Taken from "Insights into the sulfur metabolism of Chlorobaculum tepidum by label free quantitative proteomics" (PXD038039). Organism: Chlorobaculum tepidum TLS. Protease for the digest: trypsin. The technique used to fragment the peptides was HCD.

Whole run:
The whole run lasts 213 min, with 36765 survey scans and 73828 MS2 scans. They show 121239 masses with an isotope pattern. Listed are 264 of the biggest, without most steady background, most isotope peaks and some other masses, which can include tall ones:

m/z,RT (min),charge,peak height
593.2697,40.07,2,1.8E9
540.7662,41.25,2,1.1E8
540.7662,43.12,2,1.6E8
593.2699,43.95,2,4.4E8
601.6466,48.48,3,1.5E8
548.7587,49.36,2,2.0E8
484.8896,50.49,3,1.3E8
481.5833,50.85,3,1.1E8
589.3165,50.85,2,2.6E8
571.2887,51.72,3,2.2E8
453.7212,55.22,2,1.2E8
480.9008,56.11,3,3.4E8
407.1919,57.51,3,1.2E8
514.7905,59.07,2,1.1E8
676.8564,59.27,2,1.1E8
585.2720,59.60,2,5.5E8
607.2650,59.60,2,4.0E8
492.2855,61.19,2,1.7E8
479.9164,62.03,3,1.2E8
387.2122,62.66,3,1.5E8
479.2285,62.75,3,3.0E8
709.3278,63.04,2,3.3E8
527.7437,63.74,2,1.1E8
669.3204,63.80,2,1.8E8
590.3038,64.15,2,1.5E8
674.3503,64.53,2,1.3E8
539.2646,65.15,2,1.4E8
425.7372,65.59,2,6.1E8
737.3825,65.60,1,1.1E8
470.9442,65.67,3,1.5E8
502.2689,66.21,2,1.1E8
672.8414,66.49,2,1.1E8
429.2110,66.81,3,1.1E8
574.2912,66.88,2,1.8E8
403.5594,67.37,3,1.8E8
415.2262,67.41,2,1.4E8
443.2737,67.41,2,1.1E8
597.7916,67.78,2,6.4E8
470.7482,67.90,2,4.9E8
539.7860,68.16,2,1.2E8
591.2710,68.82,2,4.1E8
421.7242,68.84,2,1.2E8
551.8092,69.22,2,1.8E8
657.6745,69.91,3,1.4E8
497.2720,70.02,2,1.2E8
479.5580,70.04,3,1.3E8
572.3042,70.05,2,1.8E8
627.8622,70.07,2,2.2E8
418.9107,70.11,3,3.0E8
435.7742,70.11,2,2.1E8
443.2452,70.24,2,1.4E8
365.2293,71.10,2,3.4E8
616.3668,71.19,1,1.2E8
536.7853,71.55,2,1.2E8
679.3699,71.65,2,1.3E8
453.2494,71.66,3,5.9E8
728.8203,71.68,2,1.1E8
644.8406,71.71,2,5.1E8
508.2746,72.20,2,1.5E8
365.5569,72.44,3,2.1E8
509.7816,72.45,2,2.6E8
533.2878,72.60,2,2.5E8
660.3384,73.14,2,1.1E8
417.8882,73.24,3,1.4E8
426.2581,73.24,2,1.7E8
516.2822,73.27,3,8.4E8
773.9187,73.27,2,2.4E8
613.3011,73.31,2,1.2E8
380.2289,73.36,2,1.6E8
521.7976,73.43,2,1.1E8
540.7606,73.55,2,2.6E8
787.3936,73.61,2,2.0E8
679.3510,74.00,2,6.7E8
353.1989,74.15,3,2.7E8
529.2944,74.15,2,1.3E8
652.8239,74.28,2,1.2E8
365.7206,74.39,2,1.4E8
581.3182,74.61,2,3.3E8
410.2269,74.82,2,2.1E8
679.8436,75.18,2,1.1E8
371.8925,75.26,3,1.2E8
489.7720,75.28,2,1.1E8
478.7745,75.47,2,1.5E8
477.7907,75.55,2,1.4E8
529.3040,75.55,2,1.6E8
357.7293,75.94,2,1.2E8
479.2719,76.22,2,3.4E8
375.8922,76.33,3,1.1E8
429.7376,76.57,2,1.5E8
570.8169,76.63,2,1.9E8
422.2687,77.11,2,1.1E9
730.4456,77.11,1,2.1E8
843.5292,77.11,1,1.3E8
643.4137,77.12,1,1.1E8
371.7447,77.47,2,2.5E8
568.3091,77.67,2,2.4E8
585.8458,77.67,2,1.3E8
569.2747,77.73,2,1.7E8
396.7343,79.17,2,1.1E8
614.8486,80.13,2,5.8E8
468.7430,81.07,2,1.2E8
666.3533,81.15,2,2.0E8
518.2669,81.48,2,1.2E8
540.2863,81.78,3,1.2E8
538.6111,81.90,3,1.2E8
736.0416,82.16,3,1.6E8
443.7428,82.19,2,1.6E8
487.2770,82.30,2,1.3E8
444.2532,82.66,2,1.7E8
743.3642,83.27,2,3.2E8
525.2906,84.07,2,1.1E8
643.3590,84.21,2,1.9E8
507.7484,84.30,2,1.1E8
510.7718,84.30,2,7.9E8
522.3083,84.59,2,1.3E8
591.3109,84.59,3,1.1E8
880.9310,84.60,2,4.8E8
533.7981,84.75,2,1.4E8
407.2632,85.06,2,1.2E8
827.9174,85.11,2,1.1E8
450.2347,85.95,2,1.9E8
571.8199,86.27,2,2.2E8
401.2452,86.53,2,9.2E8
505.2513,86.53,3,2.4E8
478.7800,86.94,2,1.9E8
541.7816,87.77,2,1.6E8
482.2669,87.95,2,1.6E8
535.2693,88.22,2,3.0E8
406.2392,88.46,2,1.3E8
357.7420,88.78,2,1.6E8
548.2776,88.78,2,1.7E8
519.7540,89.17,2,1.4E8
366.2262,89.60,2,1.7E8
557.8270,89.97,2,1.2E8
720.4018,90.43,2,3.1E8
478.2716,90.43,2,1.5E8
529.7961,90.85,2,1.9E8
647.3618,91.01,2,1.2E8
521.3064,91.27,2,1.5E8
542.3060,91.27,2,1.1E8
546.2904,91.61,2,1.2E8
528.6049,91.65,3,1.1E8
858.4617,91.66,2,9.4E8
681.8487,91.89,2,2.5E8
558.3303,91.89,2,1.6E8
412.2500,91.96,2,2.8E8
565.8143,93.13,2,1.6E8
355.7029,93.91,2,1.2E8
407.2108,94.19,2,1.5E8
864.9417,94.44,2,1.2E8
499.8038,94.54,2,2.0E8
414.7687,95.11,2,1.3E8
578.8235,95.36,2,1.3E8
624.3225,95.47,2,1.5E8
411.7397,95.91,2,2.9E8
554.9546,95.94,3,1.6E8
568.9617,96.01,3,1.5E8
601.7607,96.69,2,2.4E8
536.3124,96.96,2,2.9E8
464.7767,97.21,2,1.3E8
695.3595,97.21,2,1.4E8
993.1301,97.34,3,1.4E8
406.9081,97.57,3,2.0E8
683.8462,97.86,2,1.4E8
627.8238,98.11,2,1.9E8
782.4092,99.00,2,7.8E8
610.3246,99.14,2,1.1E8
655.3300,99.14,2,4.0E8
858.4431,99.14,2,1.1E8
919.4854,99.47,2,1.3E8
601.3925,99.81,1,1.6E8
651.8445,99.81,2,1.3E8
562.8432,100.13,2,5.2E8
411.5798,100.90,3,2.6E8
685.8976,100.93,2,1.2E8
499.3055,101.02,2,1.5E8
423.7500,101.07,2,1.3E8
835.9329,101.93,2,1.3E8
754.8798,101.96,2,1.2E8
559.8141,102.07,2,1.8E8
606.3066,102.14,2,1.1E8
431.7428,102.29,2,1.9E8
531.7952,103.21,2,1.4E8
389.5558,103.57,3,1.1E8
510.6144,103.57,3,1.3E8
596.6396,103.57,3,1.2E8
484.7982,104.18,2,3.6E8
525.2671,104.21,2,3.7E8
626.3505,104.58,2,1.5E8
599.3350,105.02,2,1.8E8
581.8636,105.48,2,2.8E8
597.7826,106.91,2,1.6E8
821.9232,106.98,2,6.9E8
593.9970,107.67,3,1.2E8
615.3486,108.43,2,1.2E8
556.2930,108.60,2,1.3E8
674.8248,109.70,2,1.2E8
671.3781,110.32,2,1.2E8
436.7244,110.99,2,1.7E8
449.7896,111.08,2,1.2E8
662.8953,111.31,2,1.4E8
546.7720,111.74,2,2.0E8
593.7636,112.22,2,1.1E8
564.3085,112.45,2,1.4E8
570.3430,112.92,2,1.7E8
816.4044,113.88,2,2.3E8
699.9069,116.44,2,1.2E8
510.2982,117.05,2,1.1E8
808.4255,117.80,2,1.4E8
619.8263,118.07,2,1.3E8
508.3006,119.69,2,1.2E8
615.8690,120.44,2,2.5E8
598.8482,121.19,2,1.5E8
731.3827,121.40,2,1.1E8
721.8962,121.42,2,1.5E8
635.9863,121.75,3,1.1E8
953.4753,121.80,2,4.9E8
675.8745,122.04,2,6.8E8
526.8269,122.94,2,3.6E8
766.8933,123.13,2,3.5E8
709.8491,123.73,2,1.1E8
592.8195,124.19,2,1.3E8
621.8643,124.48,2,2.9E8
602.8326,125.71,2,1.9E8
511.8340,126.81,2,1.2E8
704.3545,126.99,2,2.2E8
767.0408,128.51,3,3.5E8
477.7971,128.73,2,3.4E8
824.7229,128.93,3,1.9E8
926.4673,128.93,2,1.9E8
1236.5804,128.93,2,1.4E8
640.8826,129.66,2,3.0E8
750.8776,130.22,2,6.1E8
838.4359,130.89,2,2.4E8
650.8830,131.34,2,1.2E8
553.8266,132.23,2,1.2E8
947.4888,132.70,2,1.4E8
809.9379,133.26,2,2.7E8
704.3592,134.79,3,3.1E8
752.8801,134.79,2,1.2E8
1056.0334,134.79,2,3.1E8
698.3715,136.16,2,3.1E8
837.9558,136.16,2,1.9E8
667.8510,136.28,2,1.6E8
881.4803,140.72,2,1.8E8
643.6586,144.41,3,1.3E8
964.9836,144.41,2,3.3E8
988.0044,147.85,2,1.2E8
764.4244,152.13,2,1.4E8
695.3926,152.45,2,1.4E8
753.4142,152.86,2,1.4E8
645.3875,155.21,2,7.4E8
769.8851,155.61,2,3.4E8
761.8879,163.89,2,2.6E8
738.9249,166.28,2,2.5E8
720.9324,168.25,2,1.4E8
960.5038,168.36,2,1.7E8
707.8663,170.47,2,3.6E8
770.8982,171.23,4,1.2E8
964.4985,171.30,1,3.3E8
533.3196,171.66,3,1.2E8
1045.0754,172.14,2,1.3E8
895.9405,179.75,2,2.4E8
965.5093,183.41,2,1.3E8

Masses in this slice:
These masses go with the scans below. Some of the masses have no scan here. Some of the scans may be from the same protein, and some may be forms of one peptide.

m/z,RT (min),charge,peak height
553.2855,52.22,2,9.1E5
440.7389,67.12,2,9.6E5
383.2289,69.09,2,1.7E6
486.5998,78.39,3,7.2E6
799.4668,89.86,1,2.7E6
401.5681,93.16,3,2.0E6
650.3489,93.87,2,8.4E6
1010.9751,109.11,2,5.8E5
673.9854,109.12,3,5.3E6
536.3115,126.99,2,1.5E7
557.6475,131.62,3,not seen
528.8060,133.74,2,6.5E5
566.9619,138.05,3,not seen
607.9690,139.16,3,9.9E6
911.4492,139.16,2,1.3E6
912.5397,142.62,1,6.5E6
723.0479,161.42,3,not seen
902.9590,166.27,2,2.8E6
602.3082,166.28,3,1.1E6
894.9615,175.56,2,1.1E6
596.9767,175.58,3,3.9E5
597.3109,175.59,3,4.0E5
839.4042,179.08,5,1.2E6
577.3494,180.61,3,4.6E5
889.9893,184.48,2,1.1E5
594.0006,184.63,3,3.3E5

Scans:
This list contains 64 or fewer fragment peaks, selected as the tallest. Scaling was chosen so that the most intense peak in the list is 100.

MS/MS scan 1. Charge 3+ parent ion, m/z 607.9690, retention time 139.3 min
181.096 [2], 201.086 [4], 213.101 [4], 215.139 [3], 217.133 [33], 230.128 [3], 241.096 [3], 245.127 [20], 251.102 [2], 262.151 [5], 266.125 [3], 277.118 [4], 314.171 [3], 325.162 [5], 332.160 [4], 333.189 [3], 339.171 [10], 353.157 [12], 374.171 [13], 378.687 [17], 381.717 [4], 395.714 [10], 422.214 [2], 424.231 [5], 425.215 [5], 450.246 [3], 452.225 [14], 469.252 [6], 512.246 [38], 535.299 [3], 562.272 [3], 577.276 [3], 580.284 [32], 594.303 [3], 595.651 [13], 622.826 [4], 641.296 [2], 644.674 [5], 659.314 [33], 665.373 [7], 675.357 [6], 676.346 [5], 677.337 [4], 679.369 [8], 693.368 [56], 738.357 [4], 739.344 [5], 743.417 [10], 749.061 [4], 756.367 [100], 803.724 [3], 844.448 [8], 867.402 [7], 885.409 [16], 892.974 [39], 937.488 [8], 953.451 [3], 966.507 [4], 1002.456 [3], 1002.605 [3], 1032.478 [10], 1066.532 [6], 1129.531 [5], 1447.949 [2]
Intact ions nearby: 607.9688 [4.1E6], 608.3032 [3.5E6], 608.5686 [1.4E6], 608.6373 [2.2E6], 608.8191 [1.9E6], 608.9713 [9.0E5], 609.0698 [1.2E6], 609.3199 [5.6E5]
Best hit: SAGHVQLPFEPFSYSR
ID confidence: confident
From: 4-hydroxy-3-methylbut-2-en-1-yl diphosphate synthase (flavodoxin) (ispG, Q8KG23)
Peaks accounted for:
245.127  y2-NH3
251.102  internal-SY
262.151  y2
266.125  internal-AGH
277.118  internal-FE
325.162  a4
332.160  internal-PFS
353.157  b4
374.171  internal-PFE
378.687  y6 2+
395.714  b8 2+
422.214  internal-GHVQ
424.231  a5
425.215  y3
452.225  b5
469.252  b9 2+
512.246  y4
562.272  b6-H2O
580.284  b6
659.314  y5
665.373  a7
675.357  b7-H2O
676.346  b7-NH3
693.368  b7
738.357  y6-H2O
739.344  y6-NH3
756.367  y6
867.402  y7-H2O
885.409  y7
937.488  b9
1032.478  y8
1066.532  b10
1129.531  y9

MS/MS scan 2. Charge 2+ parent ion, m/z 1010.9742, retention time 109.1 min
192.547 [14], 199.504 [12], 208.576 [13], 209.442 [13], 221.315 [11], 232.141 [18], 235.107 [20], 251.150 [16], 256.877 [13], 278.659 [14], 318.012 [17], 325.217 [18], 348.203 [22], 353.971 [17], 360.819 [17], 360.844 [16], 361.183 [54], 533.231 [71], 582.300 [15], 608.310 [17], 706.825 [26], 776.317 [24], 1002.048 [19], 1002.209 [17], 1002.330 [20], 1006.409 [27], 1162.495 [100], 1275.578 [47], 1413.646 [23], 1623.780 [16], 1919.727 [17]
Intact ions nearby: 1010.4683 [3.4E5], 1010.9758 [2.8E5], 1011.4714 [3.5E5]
Best hit: YAYPLHLGVTEAGDGDEGR via the M+1 peak
ID confidence: confident
From: 4-hydroxy-3-methylbut-2-en-1-yl diphosphate synthase (flavodoxin) (ispG, Q8KG23)
Peaks accounted for:
232.141  y2
235.107  b2
251.150  internal-LH
348.203  internal-PLH
361.183  y3
533.231  y5
608.310  b5
706.825  y14 2+
776.317  y8
1006.409  y10
1162.495  y12
1275.578  y13

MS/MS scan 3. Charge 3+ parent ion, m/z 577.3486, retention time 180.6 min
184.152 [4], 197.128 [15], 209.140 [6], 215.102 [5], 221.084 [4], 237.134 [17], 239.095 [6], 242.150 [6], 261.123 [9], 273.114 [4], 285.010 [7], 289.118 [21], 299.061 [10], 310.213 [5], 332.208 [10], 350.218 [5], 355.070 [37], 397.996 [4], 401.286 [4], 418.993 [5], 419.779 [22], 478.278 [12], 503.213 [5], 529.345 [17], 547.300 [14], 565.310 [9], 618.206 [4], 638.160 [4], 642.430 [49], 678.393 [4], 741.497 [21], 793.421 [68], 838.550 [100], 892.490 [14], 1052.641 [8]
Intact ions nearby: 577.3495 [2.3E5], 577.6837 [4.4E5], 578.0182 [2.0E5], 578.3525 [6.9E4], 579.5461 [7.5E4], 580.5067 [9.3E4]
Best hit: HVLQSLDVPVIQLLR
ID confidence: confident
From: CobN protein, putative (CT0422, Q8KFA5)
Peaks accounted for:
197.128  internal-VP
209.140  a2
215.102  internal-DV
237.134  b2
242.150  internal-LQ
310.213  internal-PVI
332.208  b3-H2O
350.218  b3
401.286  y3
419.779  y7 2+
478.278  b4
529.345  y4
547.300  b5-H2O
565.310  b5
642.430  y5
678.393  b6
741.497  y6
793.421  b7
838.550  y7
892.490  b8
1052.641  y9

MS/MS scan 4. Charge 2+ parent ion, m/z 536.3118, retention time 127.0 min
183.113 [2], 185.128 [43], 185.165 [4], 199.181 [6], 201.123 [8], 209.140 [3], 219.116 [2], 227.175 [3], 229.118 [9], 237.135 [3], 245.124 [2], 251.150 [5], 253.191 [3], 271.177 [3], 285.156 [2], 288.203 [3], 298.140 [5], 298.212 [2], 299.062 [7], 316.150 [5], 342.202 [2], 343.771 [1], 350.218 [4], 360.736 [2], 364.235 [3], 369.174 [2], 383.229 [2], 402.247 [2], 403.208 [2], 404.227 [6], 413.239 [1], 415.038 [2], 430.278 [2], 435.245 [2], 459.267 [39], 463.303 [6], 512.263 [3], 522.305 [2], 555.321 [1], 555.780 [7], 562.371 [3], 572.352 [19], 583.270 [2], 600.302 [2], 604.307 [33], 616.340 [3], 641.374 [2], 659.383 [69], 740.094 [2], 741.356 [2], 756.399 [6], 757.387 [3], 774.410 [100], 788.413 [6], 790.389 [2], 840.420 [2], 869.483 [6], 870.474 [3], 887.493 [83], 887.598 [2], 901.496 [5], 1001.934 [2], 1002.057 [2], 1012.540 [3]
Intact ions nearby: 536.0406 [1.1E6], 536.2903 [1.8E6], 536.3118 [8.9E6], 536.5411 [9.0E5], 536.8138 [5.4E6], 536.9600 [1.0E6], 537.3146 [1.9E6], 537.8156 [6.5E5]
Best hit: ALLDSLGNLR
ID confidence: confident
From: 4-hydroxy-3-methylbut-2-en-1-yl diphosphate synthase (flavodoxin) (ispG, Q8KG23)
Peaks accounted for:
183.113  internal-SL-H2O
185.128  b2
199.181  internal-LL-CO
201.123  internal-SL
227.175  internal-LL
229.118  internal-LD
271.177  y2-NH3
285.156  internal-LGN
288.203  y2
298.140  internal-LDS-H2O
298.212  b3
316.150  internal-LDS
342.202  internal-LLD
402.247  y3
413.239  b4
435.245  y8-H2O 2+
459.267  y4
555.321  y5-NH3
572.352  y5
641.374  y6-H2O
659.383  y6
756.399  y7-H2O
757.387  y7-NH3
774.410  y7
869.483  y8-H2O
870.474  y8-NH3
887.493  y8

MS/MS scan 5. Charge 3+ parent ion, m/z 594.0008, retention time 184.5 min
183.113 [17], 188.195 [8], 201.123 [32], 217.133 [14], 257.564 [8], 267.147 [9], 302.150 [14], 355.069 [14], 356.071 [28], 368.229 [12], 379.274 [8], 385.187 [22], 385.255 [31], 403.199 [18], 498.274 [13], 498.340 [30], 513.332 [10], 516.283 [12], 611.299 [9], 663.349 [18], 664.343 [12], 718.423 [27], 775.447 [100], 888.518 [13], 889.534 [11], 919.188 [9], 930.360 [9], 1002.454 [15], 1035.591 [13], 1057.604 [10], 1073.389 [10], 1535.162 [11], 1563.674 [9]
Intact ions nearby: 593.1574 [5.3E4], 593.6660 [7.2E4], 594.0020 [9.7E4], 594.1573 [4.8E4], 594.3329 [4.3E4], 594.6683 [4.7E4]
Best hit: EVPFGTIFLGGYLPIR via the M+1 peak
ID confidence: fairly confident
From: 4-hydroxy-3-methylbut-2-en-1-yl diphosphate synthase (flavodoxin) (ispG, Q8KG23)
Peaks accounted for:
201.123  a2
302.150  internal-PFG
368.229  y3-NH3
385.255  y3
403.199  internal-PFGT
498.340  y4
516.283  internal-PFGTI
663.349  internal-PFGTIF
718.423  y6
775.447  y7
888.518  y8
1035.591  y9

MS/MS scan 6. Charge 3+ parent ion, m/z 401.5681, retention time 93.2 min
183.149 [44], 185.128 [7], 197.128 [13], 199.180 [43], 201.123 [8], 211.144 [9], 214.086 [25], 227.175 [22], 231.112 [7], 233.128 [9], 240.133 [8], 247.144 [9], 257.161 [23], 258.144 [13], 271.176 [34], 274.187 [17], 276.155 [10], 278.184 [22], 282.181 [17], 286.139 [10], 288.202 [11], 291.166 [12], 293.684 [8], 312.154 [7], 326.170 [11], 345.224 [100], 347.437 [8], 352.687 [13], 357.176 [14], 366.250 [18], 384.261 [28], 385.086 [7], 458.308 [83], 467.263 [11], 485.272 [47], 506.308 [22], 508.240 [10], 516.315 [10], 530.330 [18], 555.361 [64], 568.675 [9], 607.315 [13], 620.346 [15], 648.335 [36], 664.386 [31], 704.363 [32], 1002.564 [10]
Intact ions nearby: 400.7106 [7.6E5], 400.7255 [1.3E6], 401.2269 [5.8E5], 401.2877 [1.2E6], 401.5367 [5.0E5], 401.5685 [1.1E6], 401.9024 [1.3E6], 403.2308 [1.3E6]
Best hit: KAGLDYPIAVR
ID confidence: confident
From: 4-hydroxy-3-methylbut-2-en-1-yl diphosphate synthase (flavodoxin) (ispG, Q8KG23)
Peaks accounted for:
183.149  internal-PI-CO
185.128  internal-IA
211.144  internal-PI
240.133  b3-NH3
257.161  b3
274.187  y2
278.184  y5 2+
282.181  internal-PIA
286.139  internal-GLD
345.224  y3
357.176  internal-AGLD
458.308  y4
467.263  b5-H2O
485.272  b5
555.361  y5
648.335  b6

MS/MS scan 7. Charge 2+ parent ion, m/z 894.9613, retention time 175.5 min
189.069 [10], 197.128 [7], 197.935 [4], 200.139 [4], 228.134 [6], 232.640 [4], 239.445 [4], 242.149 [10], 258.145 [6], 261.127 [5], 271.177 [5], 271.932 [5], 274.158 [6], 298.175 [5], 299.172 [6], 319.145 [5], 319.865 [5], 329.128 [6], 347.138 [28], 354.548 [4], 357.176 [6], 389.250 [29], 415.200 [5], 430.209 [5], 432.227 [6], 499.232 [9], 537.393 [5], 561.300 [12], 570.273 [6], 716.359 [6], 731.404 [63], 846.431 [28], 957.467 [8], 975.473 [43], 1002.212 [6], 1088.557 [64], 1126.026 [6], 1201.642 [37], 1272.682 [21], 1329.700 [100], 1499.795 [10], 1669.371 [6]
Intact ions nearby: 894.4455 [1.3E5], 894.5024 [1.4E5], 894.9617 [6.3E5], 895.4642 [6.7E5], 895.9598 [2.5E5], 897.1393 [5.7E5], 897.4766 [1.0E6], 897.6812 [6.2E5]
Best hit: SAMGIGALLEDGLGDTIR
ID confidence: confident
From: 4-hydroxy-3-methylbut-2-en-1-yl diphosphate synthase (flavodoxin) (ispG, Q8KG23)
Peaks accounted for:
189.069  internal-MG
228.134  internal-GIG
242.149  internal-IGA
271.177  y2-NH3
299.172  internal-GIGA
319.145  a4
329.128  b4-H2O
347.138  b4
389.250  y3
499.232  b6-H2O
561.300  y5
570.273  b7-H2O
731.404  y7
846.431  y8
957.467  y9-H2O
975.473  y9
1088.557  y10
1201.642  y11
1272.682  y12
1329.700  y13
1499.795  y15

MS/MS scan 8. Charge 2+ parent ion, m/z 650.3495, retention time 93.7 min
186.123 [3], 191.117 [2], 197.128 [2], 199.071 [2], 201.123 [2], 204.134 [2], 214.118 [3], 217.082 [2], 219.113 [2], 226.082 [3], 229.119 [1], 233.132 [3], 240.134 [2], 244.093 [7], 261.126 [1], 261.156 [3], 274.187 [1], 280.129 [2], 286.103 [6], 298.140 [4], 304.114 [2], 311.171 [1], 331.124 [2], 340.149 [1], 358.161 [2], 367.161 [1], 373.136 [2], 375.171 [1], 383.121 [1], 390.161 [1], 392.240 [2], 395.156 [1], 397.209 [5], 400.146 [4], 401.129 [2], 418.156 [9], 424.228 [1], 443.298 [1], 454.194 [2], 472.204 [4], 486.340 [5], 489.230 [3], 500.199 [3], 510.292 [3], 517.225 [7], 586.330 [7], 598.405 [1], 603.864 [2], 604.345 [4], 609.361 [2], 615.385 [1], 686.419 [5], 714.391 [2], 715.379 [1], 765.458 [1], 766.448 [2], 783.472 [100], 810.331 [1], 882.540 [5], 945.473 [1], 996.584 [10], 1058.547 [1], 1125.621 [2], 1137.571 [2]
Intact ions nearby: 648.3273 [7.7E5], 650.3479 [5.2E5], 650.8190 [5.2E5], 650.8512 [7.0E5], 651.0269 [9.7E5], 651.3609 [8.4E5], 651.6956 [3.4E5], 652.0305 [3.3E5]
Best hit: SSENVPAEVLVR
ID confidence: confident
From: 4-hydroxy-3-methylbut-2-en-1-yl diphosphate synthase (flavodoxin) (ispG, Q8KG23)
Peaks accounted for:
186.123  internal-NV-CO
197.128  internal-VP
199.071  internal-SE-H2O
201.123  internal-EV-CO
214.118  internal-NV
217.082  internal-SE
226.082  internal-EN-H2O
229.119  internal-EV
244.093  internal-EN
274.187  y2
280.129  internal-PAE-H2O
286.103  b3-H2O
298.140  internal-PAE
304.114  b3
311.171  internal-NVP
331.124  internal-SEN
390.161  a4
392.240  y7 2+
397.209  internal-VPAE
400.146  b4-H2O
401.129  b4-NH3
418.156  b4
486.340  y4
489.230  a5
500.199  b5-NH3
510.292  internal-PAEVL
517.225  b5
609.361  internal-PAEVLV
615.385  y5
686.419  y6
765.458  y7-H2O
766.448  y7-NH3
783.472  y7
882.540  y8
996.584  y9
1125.621  y10

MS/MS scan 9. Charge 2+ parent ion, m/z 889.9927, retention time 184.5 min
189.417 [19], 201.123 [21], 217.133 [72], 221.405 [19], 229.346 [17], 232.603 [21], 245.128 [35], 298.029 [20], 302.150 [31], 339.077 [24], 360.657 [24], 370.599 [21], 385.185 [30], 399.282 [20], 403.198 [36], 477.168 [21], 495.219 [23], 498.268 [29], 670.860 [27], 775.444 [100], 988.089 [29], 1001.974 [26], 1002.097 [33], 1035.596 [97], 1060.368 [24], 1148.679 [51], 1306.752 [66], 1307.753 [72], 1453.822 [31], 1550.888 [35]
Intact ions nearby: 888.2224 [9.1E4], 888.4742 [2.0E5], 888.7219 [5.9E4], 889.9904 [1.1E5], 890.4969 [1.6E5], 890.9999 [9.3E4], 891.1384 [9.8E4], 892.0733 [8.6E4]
Best hit: EVPFGTIFLGGYLPIR
ID confidence: fairly confident
From: 4-hydroxy-3-methylbut-2-en-1-yl diphosphate synthase (flavodoxin) (ispG, Q8KG23)
Peaks accounted for:
201.123  a2
302.150  internal-PFG
403.198  internal-PFGT
775.444  y7
1035.596  y9
1148.679  y10
1306.752  y12
1307.753  y12 iso1
1453.822  y13

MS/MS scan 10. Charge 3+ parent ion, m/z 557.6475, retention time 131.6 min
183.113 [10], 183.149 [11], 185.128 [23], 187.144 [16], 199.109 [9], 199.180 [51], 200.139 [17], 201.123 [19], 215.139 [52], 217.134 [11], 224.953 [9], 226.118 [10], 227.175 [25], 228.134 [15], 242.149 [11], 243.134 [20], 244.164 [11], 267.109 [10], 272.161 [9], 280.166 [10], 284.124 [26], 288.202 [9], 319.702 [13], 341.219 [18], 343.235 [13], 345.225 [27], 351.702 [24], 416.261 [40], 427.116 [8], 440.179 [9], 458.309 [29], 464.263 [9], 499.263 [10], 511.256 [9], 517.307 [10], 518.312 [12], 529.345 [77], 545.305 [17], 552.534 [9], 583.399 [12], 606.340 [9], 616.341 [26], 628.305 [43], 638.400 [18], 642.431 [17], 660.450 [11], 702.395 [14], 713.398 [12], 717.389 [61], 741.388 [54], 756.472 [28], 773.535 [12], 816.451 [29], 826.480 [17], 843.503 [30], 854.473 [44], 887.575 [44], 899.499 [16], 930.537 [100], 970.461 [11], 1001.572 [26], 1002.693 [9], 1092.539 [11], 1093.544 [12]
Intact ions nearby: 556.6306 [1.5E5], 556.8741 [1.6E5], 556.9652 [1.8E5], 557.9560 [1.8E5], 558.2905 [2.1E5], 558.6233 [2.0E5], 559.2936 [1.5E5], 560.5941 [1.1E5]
Best hit: RQVDELLVTAEQLR via the M+1 peak
ID confidence: confident
From: Nitroreductase family protein (CT0345, Q8KFI1)
Peaks accounted for:
272.161  internal-VTA
288.202  y2
416.261  y3
499.263  b4
545.305  y4
616.341  y5
628.305  b5
713.398  a6
717.389  y6
741.388  b6
816.451  y7
826.480  a7
854.473  b7

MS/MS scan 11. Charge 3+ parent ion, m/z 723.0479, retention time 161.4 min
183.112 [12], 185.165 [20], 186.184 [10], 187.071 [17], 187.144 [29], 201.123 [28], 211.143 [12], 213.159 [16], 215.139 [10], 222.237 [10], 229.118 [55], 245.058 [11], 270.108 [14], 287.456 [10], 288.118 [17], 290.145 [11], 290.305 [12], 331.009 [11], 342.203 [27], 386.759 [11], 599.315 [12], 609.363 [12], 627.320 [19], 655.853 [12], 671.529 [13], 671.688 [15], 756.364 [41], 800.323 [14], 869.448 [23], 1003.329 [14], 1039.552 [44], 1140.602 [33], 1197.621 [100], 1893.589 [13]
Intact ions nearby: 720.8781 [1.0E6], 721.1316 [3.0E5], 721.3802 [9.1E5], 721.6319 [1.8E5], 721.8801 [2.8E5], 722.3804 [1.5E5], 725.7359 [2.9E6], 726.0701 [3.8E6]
Best hit: LDIVEGETLGTGLIESLHDR
ID confidence: confident
From: 4-hydroxy-3-methylbut-2-en-1-yl diphosphate synthase (flavodoxin) (ispG, Q8KG23)
Peaks accounted for:
185.165  internal-IV-CO
187.071  internal-EG
187.144  internal-TL-CO
201.123  a2
213.159  internal-IV
215.139  internal-TL
229.118  b2
270.108  internal-GET-H2O
288.118  internal-GET
290.145  y2
342.203  b3
599.315  y11 2+
627.320  y5
655.853  y12 2+
869.448  y7
1039.552  y9
1140.602  y10
1197.621  y11

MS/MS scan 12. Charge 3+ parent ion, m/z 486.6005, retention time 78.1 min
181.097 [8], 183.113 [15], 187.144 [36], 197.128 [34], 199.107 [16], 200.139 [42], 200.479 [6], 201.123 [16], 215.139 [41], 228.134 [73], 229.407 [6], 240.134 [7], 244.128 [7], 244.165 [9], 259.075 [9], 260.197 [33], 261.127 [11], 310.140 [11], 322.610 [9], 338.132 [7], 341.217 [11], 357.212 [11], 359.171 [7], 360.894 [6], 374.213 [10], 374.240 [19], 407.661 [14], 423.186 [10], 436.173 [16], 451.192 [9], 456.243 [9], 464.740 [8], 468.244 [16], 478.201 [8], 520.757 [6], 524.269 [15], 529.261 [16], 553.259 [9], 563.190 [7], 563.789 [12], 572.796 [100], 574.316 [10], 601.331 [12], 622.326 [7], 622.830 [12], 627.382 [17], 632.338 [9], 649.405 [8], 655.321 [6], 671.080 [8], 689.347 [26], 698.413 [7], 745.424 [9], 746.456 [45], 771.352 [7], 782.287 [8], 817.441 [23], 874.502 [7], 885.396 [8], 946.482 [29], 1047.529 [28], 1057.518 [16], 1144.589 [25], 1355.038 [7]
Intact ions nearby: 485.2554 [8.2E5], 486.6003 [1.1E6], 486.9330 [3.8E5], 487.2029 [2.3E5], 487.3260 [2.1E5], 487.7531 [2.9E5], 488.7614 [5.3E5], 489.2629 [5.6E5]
Best hit: LTVPTEKDAENLK
ID confidence: confident
From: 4-hydroxy-3-methylbut-2-en-1-yl diphosphate synthase (flavodoxin) (ispG, Q8KG23)
Peaks accounted for:
181.097  internal-PT-H2O
183.113  internal-TV-H2O
187.144  a2
197.128  b2-H2O
199.107  internal-PT
200.139  internal-NL-CO
201.123  internal-TV
215.139  b2
228.134  internal-NL
244.128  internal-KD
260.197  y2
357.212  y3-NH3
374.240  y3
456.243  internal-PTEK
464.740  y8-H2O 2+
524.269  y9 2+
563.789  y10-H2O 2+
572.796  y10 2+
574.316  y5
622.326  y11 2+
689.347  y6
817.441  y7
946.482  y8
1047.529  y9
1144.589  y10

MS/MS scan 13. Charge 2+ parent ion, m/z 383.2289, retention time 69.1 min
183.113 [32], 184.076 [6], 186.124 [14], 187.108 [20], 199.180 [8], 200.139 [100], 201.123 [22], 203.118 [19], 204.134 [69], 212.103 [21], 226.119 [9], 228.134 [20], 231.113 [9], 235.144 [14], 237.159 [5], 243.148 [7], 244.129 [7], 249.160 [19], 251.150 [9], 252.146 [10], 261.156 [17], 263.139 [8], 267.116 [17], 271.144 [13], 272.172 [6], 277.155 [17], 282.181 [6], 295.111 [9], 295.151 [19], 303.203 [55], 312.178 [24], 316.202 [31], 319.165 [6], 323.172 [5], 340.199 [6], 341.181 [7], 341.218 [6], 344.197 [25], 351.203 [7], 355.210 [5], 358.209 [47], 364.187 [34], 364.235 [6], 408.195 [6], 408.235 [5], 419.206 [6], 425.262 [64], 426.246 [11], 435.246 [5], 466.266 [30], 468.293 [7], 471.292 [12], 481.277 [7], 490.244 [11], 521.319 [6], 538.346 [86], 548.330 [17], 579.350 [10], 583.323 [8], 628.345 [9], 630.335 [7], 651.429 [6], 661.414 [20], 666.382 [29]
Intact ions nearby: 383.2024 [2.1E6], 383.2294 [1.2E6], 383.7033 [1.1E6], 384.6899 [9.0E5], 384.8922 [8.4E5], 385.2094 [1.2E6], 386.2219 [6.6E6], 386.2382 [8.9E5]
Best hit: VSLYVGK
ID confidence: confident
From: 4-hydroxy-3-methylbut-2-en-1-yl diphosphate synthase (flavodoxin) (ispG, Q8KG23)
Peaks accounted for:
186.124  y2-H2O
187.108  b2
204.134  y2
282.181  b3-H2O
303.203  y3
466.266  y4
579.350  y5
666.382  y6

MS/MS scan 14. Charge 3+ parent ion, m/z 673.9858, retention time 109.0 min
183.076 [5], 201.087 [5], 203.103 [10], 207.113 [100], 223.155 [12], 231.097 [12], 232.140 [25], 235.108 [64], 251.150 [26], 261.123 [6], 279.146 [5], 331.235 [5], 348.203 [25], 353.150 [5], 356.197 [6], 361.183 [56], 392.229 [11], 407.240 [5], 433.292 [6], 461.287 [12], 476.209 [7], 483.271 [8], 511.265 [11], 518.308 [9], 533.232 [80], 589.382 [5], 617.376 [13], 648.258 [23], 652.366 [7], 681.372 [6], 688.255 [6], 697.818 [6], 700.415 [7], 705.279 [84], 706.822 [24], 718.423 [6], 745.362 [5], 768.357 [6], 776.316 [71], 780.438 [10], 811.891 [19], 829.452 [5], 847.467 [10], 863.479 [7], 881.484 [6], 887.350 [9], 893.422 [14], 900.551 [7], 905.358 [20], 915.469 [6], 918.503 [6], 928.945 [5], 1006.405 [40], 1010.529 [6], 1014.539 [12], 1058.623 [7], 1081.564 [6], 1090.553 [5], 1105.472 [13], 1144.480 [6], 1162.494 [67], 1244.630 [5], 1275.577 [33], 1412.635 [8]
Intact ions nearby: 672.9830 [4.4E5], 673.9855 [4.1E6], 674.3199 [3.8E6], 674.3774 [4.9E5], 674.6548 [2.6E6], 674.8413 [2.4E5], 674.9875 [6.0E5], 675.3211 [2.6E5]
Best hit: YAYPLHLGVTEAGDGDEGR
ID confidence: confident
From: 4-hydroxy-3-methylbut-2-en-1-yl diphosphate synthase (flavodoxin) (ispG, Q8KG23)
Peaks accounted for:
183.076  internal-EA-H2O
201.087  internal-EA
203.103  internal-TE-CO
207.113  a2
223.155  internal-LH-CO
231.097  internal-TE
232.140  y2
235.108  b2
251.150  internal-LH
261.123  internal-YP
348.203  internal-PLH
361.183  y3
407.240  internal-HLGV
461.287  internal-PLHL
476.209  y4
511.265  internal-YPLH
518.308  internal-PLHLG
533.232  y5
617.376  internal-PLHLGV
648.258  y6
688.255  y7-NH3
697.818  y14-H2O 2+
705.279  y7
706.822  y14 2+
745.362  b6
776.316  y8
811.891  y16 2+
887.350  y9-H2O
893.422  y17 2+
905.358  y9
915.469  b8
928.945  y18 2+
1006.405  y10
1014.539  b9
1105.472  y11
1144.480  y12-H2O
1162.494  y12
1244.630  b11
1275.577  y13
1412.635  y14

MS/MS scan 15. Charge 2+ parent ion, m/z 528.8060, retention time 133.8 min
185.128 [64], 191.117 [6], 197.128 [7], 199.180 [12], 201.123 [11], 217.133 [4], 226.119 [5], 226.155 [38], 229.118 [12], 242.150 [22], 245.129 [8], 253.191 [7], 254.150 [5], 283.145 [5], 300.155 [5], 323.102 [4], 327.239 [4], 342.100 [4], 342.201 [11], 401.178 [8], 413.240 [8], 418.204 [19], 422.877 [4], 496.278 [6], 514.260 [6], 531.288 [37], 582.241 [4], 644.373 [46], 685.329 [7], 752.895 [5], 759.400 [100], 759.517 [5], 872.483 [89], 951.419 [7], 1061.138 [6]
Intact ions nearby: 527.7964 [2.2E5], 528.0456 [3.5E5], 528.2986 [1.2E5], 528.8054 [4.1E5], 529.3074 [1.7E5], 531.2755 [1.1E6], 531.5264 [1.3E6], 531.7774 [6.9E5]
Best hit: ALLDLIQDR
ID confidence: confident
From: CobN protein, putative (CT0422, Q8KFA5)
Peaks accounted for:
185.128  b2
201.123  internal-LD-CO
229.118  internal-LD
242.150  internal-IQ
342.201  internal-LLD
401.178  y3-NH3
413.240  b4
418.204  y3
514.260  y4-NH3
531.288  y4
644.373  y5
759.400  y6
872.483  y7

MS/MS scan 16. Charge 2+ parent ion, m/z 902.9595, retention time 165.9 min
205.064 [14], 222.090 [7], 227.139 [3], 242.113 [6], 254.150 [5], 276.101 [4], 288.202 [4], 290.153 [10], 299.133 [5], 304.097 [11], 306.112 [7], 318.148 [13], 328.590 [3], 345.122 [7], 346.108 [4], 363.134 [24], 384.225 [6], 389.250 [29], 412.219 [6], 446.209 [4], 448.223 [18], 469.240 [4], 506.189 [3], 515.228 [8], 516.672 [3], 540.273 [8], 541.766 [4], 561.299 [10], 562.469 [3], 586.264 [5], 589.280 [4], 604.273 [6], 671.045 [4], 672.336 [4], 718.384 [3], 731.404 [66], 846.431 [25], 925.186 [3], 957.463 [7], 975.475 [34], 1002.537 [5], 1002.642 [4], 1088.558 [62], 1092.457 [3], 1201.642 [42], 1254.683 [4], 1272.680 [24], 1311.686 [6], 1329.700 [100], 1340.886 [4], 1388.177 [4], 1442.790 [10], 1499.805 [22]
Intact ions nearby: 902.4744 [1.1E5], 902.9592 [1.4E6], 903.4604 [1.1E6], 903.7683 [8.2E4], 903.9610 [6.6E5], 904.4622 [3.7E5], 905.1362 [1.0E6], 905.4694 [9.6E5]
Relative to scan 7, the neutral mass is about 16.00 Da heavier. Recurring here: that scan's y7, y8, y9, y10, y11, y12, y13 and y15. Moved by the same mass: scan 7's b4 to 363.134.
Best hit: SAM(+15.99)GIGALLEDGLGDTIR
ID confidence: confident
From: 4-hydroxy-3-methylbut-2-en-1-yl diphosphate synthase (flavodoxin) (ispG, Q8KG23)
Peaks accounted for:
205.064  internal-M(+15.99)G
242.113  b3-CH4SO
276.101  internal-AM(+15.99)G
288.202  y2
299.133  b4-CH4SO
306.112  b3
318.148  internal-M(+15.99)GI
345.122  b4-H2O
363.134  b4
389.250  y3
412.219  b5-CH4SO
469.240  b6-CH4SO
515.228  b6-H2O
561.299  y5
586.264  b7-H2O
604.273  b7
731.404  y7
846.431  y8
957.463  y9-H2O
975.475  y9
1088.558  y10
1201.642  y11
1272.680  y12
1311.686  y13-H2O
1329.700  y13
1442.790  y14
1499.805  y15

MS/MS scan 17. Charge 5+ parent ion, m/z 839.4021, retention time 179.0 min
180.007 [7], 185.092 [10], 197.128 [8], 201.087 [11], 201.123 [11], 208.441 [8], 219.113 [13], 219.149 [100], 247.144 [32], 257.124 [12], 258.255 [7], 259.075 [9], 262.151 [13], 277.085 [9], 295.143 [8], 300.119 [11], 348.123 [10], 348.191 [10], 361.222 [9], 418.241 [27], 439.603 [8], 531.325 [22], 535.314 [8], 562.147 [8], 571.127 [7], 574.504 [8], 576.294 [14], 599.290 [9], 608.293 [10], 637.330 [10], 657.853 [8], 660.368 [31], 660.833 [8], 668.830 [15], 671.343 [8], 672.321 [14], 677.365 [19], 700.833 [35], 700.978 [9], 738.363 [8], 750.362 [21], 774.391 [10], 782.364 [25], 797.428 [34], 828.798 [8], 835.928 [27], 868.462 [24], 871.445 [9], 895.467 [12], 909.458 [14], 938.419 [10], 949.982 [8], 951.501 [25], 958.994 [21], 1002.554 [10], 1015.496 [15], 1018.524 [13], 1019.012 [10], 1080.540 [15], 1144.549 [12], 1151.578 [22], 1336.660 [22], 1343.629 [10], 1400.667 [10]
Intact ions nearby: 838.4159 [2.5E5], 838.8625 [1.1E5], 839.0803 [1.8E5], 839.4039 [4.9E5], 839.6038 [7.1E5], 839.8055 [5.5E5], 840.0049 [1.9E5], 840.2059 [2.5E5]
Best hit: unassigned
A peptide near this m/z would explain some peaks: FVTTDPVSAHELHLLQQFFAAEM(+15.99)YGGAAEM(+15.99)AHELGVSR/5 at m/z 839.20, with b2 247.144, y2 262.151, b3 348.191, y3 361.222, y4 418.241, y5 531.325, y6 660.368, y7 797.428, y8 868.462, y9 1015.496, y10 1144.549, y13 1343.629, y14 1400.667

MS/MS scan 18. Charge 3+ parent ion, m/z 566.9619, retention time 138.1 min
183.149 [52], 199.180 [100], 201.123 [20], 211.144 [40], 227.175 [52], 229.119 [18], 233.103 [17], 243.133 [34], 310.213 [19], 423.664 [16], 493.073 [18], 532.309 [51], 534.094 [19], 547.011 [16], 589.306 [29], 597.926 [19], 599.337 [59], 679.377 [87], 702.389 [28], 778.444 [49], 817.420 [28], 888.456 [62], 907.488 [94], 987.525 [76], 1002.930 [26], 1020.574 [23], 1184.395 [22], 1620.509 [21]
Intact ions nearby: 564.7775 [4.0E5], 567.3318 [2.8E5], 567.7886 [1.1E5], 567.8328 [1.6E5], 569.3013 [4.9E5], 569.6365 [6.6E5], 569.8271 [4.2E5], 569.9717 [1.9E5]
Best hit: DGIDTPLVADIHFSAK
ID confidence: fairly confident
From: 4-hydroxy-3-methylbut-2-en-1-yl diphosphate synthase (flavodoxin) (ispG, Q8KG23)
Peaks accounted for:
201.123  y2-NH3
310.213  internal-PLV
589.306  y5
599.337  y11 2+
702.389  y6
817.420  y7
888.456  y8
987.525  y9
Another precursor seems to contribute: ILEVFGTLGGK/2 at m/z 567.33, with b2 227.175, y6 532.309, y7 679.377, y8 778.444, y9 907.488, y10 1020.574

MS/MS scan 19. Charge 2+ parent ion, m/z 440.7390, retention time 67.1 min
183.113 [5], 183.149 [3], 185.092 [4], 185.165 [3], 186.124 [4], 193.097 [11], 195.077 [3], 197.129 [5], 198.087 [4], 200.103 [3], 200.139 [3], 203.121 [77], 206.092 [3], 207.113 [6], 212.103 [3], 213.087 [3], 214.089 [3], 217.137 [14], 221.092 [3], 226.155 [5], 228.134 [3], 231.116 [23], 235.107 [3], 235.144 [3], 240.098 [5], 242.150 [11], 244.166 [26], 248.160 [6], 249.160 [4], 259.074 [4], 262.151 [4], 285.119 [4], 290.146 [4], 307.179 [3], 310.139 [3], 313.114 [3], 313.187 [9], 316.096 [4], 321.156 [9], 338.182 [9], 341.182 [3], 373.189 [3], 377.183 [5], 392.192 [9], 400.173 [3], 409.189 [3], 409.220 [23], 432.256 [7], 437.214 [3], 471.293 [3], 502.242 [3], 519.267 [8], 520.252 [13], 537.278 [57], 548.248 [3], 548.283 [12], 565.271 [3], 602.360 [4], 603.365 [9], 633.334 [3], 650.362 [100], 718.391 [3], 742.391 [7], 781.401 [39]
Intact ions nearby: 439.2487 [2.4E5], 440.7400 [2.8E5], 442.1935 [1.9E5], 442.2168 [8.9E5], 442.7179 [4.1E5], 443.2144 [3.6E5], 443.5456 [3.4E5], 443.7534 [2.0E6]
Best hit: VMIQAYR
ID confidence: confident
From: 4-hydroxy-3-methylbut-2-en-1-yl diphosphate synthase (flavodoxin) (ispG, Q8KG23)
Peaks accounted for:
200.103  internal-QA
203.121  a2
207.113  internal-AY-CO
231.116  b2
235.107  internal-AY
242.150  internal-IQ
313.187  internal-IQA
321.156  y2-NH3
338.182  y2
373.189  internal-MIQ
392.192  y3-NH3
409.220  y3
519.267  y4-H2O
520.252  y4-NH3
537.278  y4
633.334  y5-NH3
650.362  y5
781.401  y6

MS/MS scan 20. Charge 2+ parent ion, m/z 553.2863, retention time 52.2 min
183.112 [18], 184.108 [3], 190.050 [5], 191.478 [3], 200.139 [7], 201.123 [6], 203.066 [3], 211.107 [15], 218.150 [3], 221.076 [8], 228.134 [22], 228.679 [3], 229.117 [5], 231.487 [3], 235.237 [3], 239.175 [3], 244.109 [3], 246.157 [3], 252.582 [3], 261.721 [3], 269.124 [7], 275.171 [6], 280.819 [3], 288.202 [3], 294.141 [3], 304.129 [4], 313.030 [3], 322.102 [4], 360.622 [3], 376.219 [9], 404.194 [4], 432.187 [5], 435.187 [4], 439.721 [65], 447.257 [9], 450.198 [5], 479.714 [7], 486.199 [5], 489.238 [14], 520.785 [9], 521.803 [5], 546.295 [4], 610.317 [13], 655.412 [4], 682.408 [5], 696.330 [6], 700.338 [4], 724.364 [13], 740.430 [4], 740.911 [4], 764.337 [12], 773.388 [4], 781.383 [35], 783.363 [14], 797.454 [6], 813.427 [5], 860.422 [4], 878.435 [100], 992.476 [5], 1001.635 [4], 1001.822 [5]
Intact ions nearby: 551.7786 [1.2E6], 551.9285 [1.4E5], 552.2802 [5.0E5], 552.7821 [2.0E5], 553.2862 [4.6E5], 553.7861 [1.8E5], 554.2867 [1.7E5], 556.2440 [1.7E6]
Best hit: INPGNYATGAK
ID confidence: confident
From: 4-hydroxy-3-methylbut-2-en-1-yl diphosphate synthase (flavodoxin) (ispG, Q8KG23)
Peaks accounted for:
200.139  a2
201.123  y2-NH3
211.107  b2-NH3
218.150  y2
228.134  b2
269.124  internal-NPG
275.171  y3
376.219  y4
432.187  internal-PGNY
439.721  y9 2+
447.257  y5
450.198  internal-NYAT
610.317  y6
724.364  y7
781.383  y8
860.422  y9-H2O
878.435  y9
992.476  y10

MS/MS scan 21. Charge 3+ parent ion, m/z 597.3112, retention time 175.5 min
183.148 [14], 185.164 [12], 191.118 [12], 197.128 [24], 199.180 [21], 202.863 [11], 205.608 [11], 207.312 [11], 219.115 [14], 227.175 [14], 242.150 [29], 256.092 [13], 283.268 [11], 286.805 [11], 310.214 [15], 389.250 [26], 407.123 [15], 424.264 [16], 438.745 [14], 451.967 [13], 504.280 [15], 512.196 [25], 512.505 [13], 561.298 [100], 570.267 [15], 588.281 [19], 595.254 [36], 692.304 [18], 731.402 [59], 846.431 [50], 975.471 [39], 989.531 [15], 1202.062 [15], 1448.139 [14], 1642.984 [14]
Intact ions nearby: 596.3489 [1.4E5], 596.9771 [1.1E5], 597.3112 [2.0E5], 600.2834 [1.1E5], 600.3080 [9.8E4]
Best hit: SAMGIGALLEDGLGDTIR via the M+1 peak
ID confidence: fairly confident
From: 4-hydroxy-3-methylbut-2-en-1-yl diphosphate synthase (flavodoxin) (ispG, Q8KG23)
Peaks accounted for:
199.180  internal-LL-CO
227.175  internal-LL
242.150  internal-IGA
389.250  y3
504.280  y4
561.298  y5
570.267  b7-H2O
588.281  b7
731.402  y7
846.431  y8
975.471  y9

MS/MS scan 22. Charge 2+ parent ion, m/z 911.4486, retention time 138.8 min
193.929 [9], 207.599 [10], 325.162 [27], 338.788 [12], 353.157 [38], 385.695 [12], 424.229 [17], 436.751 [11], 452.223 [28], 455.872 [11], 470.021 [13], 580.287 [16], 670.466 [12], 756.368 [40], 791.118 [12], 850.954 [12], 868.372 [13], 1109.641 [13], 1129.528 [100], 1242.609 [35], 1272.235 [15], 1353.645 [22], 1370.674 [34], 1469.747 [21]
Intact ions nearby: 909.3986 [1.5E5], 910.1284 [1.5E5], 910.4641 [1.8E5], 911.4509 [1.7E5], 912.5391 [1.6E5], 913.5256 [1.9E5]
The same neutral mass as scan 1, in a different charge state. Recurring here: that scan's b4, b5, b6, y6 and y9.
Best hit: SAGHVQLPFEPFSYSR
ID confidence: fairly confident
From: 4-hydroxy-3-methylbut-2-en-1-yl diphosphate synthase (flavodoxin) (ispG, Q8KG23)
Peaks accounted for:
325.162  a4
353.157  b4
424.229  a5
452.223  b5
580.287  b6
756.368  y6
868.372  y7-NH3
1129.528  y9
1242.609  y10
1353.645  y11-NH3
1370.674  y11
1469.747  y12

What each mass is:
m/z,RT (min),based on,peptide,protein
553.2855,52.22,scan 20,INPGNYATGAK,ispG
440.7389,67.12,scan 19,VMIQAYR,ispG
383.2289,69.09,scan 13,VSLYVGK,ispG
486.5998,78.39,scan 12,LTVPTEKDAENLK,ispG
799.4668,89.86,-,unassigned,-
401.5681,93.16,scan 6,KAGLDYPIAVR,ispG
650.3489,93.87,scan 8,SSENVPAEVLVR,ispG
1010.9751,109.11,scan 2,YAYPLHLGVTEAGDGDEGR via the M+1 peak,ispG
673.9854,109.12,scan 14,YAYPLHLGVTEAGDGDEGR,ispG
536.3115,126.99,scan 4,ALLDSLGNLR,ispG
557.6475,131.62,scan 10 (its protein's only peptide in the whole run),RQVDELLVTAEQLR via the M+1 peak,Nitroreductase family protein (Q8KFI1) (rests on one peptide)
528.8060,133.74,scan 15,ALLDLIQDR,"CobN protein, putative (Q8KFA5)"
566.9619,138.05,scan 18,DGIDTPLVADIHFSAK,ispG
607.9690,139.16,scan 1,SAGHVQLPFEPFSYSR,ispG
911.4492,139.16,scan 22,SAGHVQLPFEPFSYSR,ispG
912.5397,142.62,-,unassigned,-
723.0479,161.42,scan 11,LDIVEGETLGTGLIESLHDR,ispG
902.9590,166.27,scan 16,SAM(+15.99)GIGALLEDGLGDTIR,ispG
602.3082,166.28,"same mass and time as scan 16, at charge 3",SAM(+15.99)GIGALLEDGLGDTIR,ispG
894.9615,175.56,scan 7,SAMGIGALLEDGLGDTIR,ispG
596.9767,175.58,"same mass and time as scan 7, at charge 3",SAMGIGALLEDGLGDTIR,ispG
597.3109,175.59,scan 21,SAMGIGALLEDGLGDTIR via the M+1 peak,ispG
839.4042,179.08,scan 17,unassigned,-
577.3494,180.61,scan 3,HVLQSLDVPVIQLLR,"CobN protein, putative (Q8KFA5)"
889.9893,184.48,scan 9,EVPFGTIFLGGYLPIR,ispG
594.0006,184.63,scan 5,EVPFGTIFLGGYLPIR via the M+1 peak,ispG

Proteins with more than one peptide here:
- Scans 1, 2, 4, 5, 6, 7, 8, 9, 11, 12, 13, 14, 16, 18, 19, 20, 21 and 22: 13 peptides of 4-hydroxy-3-methylbut-2-en-1-yl diphosphate synthase (flavodoxin) (ispG, Q8KG23). These scans cover residues 80-95, 127-139, 148-163, 177-187, 277-283, 295-313, 316-333, 379-394, 466-475, 500-519, 532-543, 578-588 and 710-716 of its 746 residues.
- Scans 3 and 15: 2 peptides of CobN protein, putative (CT0422, Q8KFA5). These scans cover residues 175-189 and 325-333 of its 1179 residues.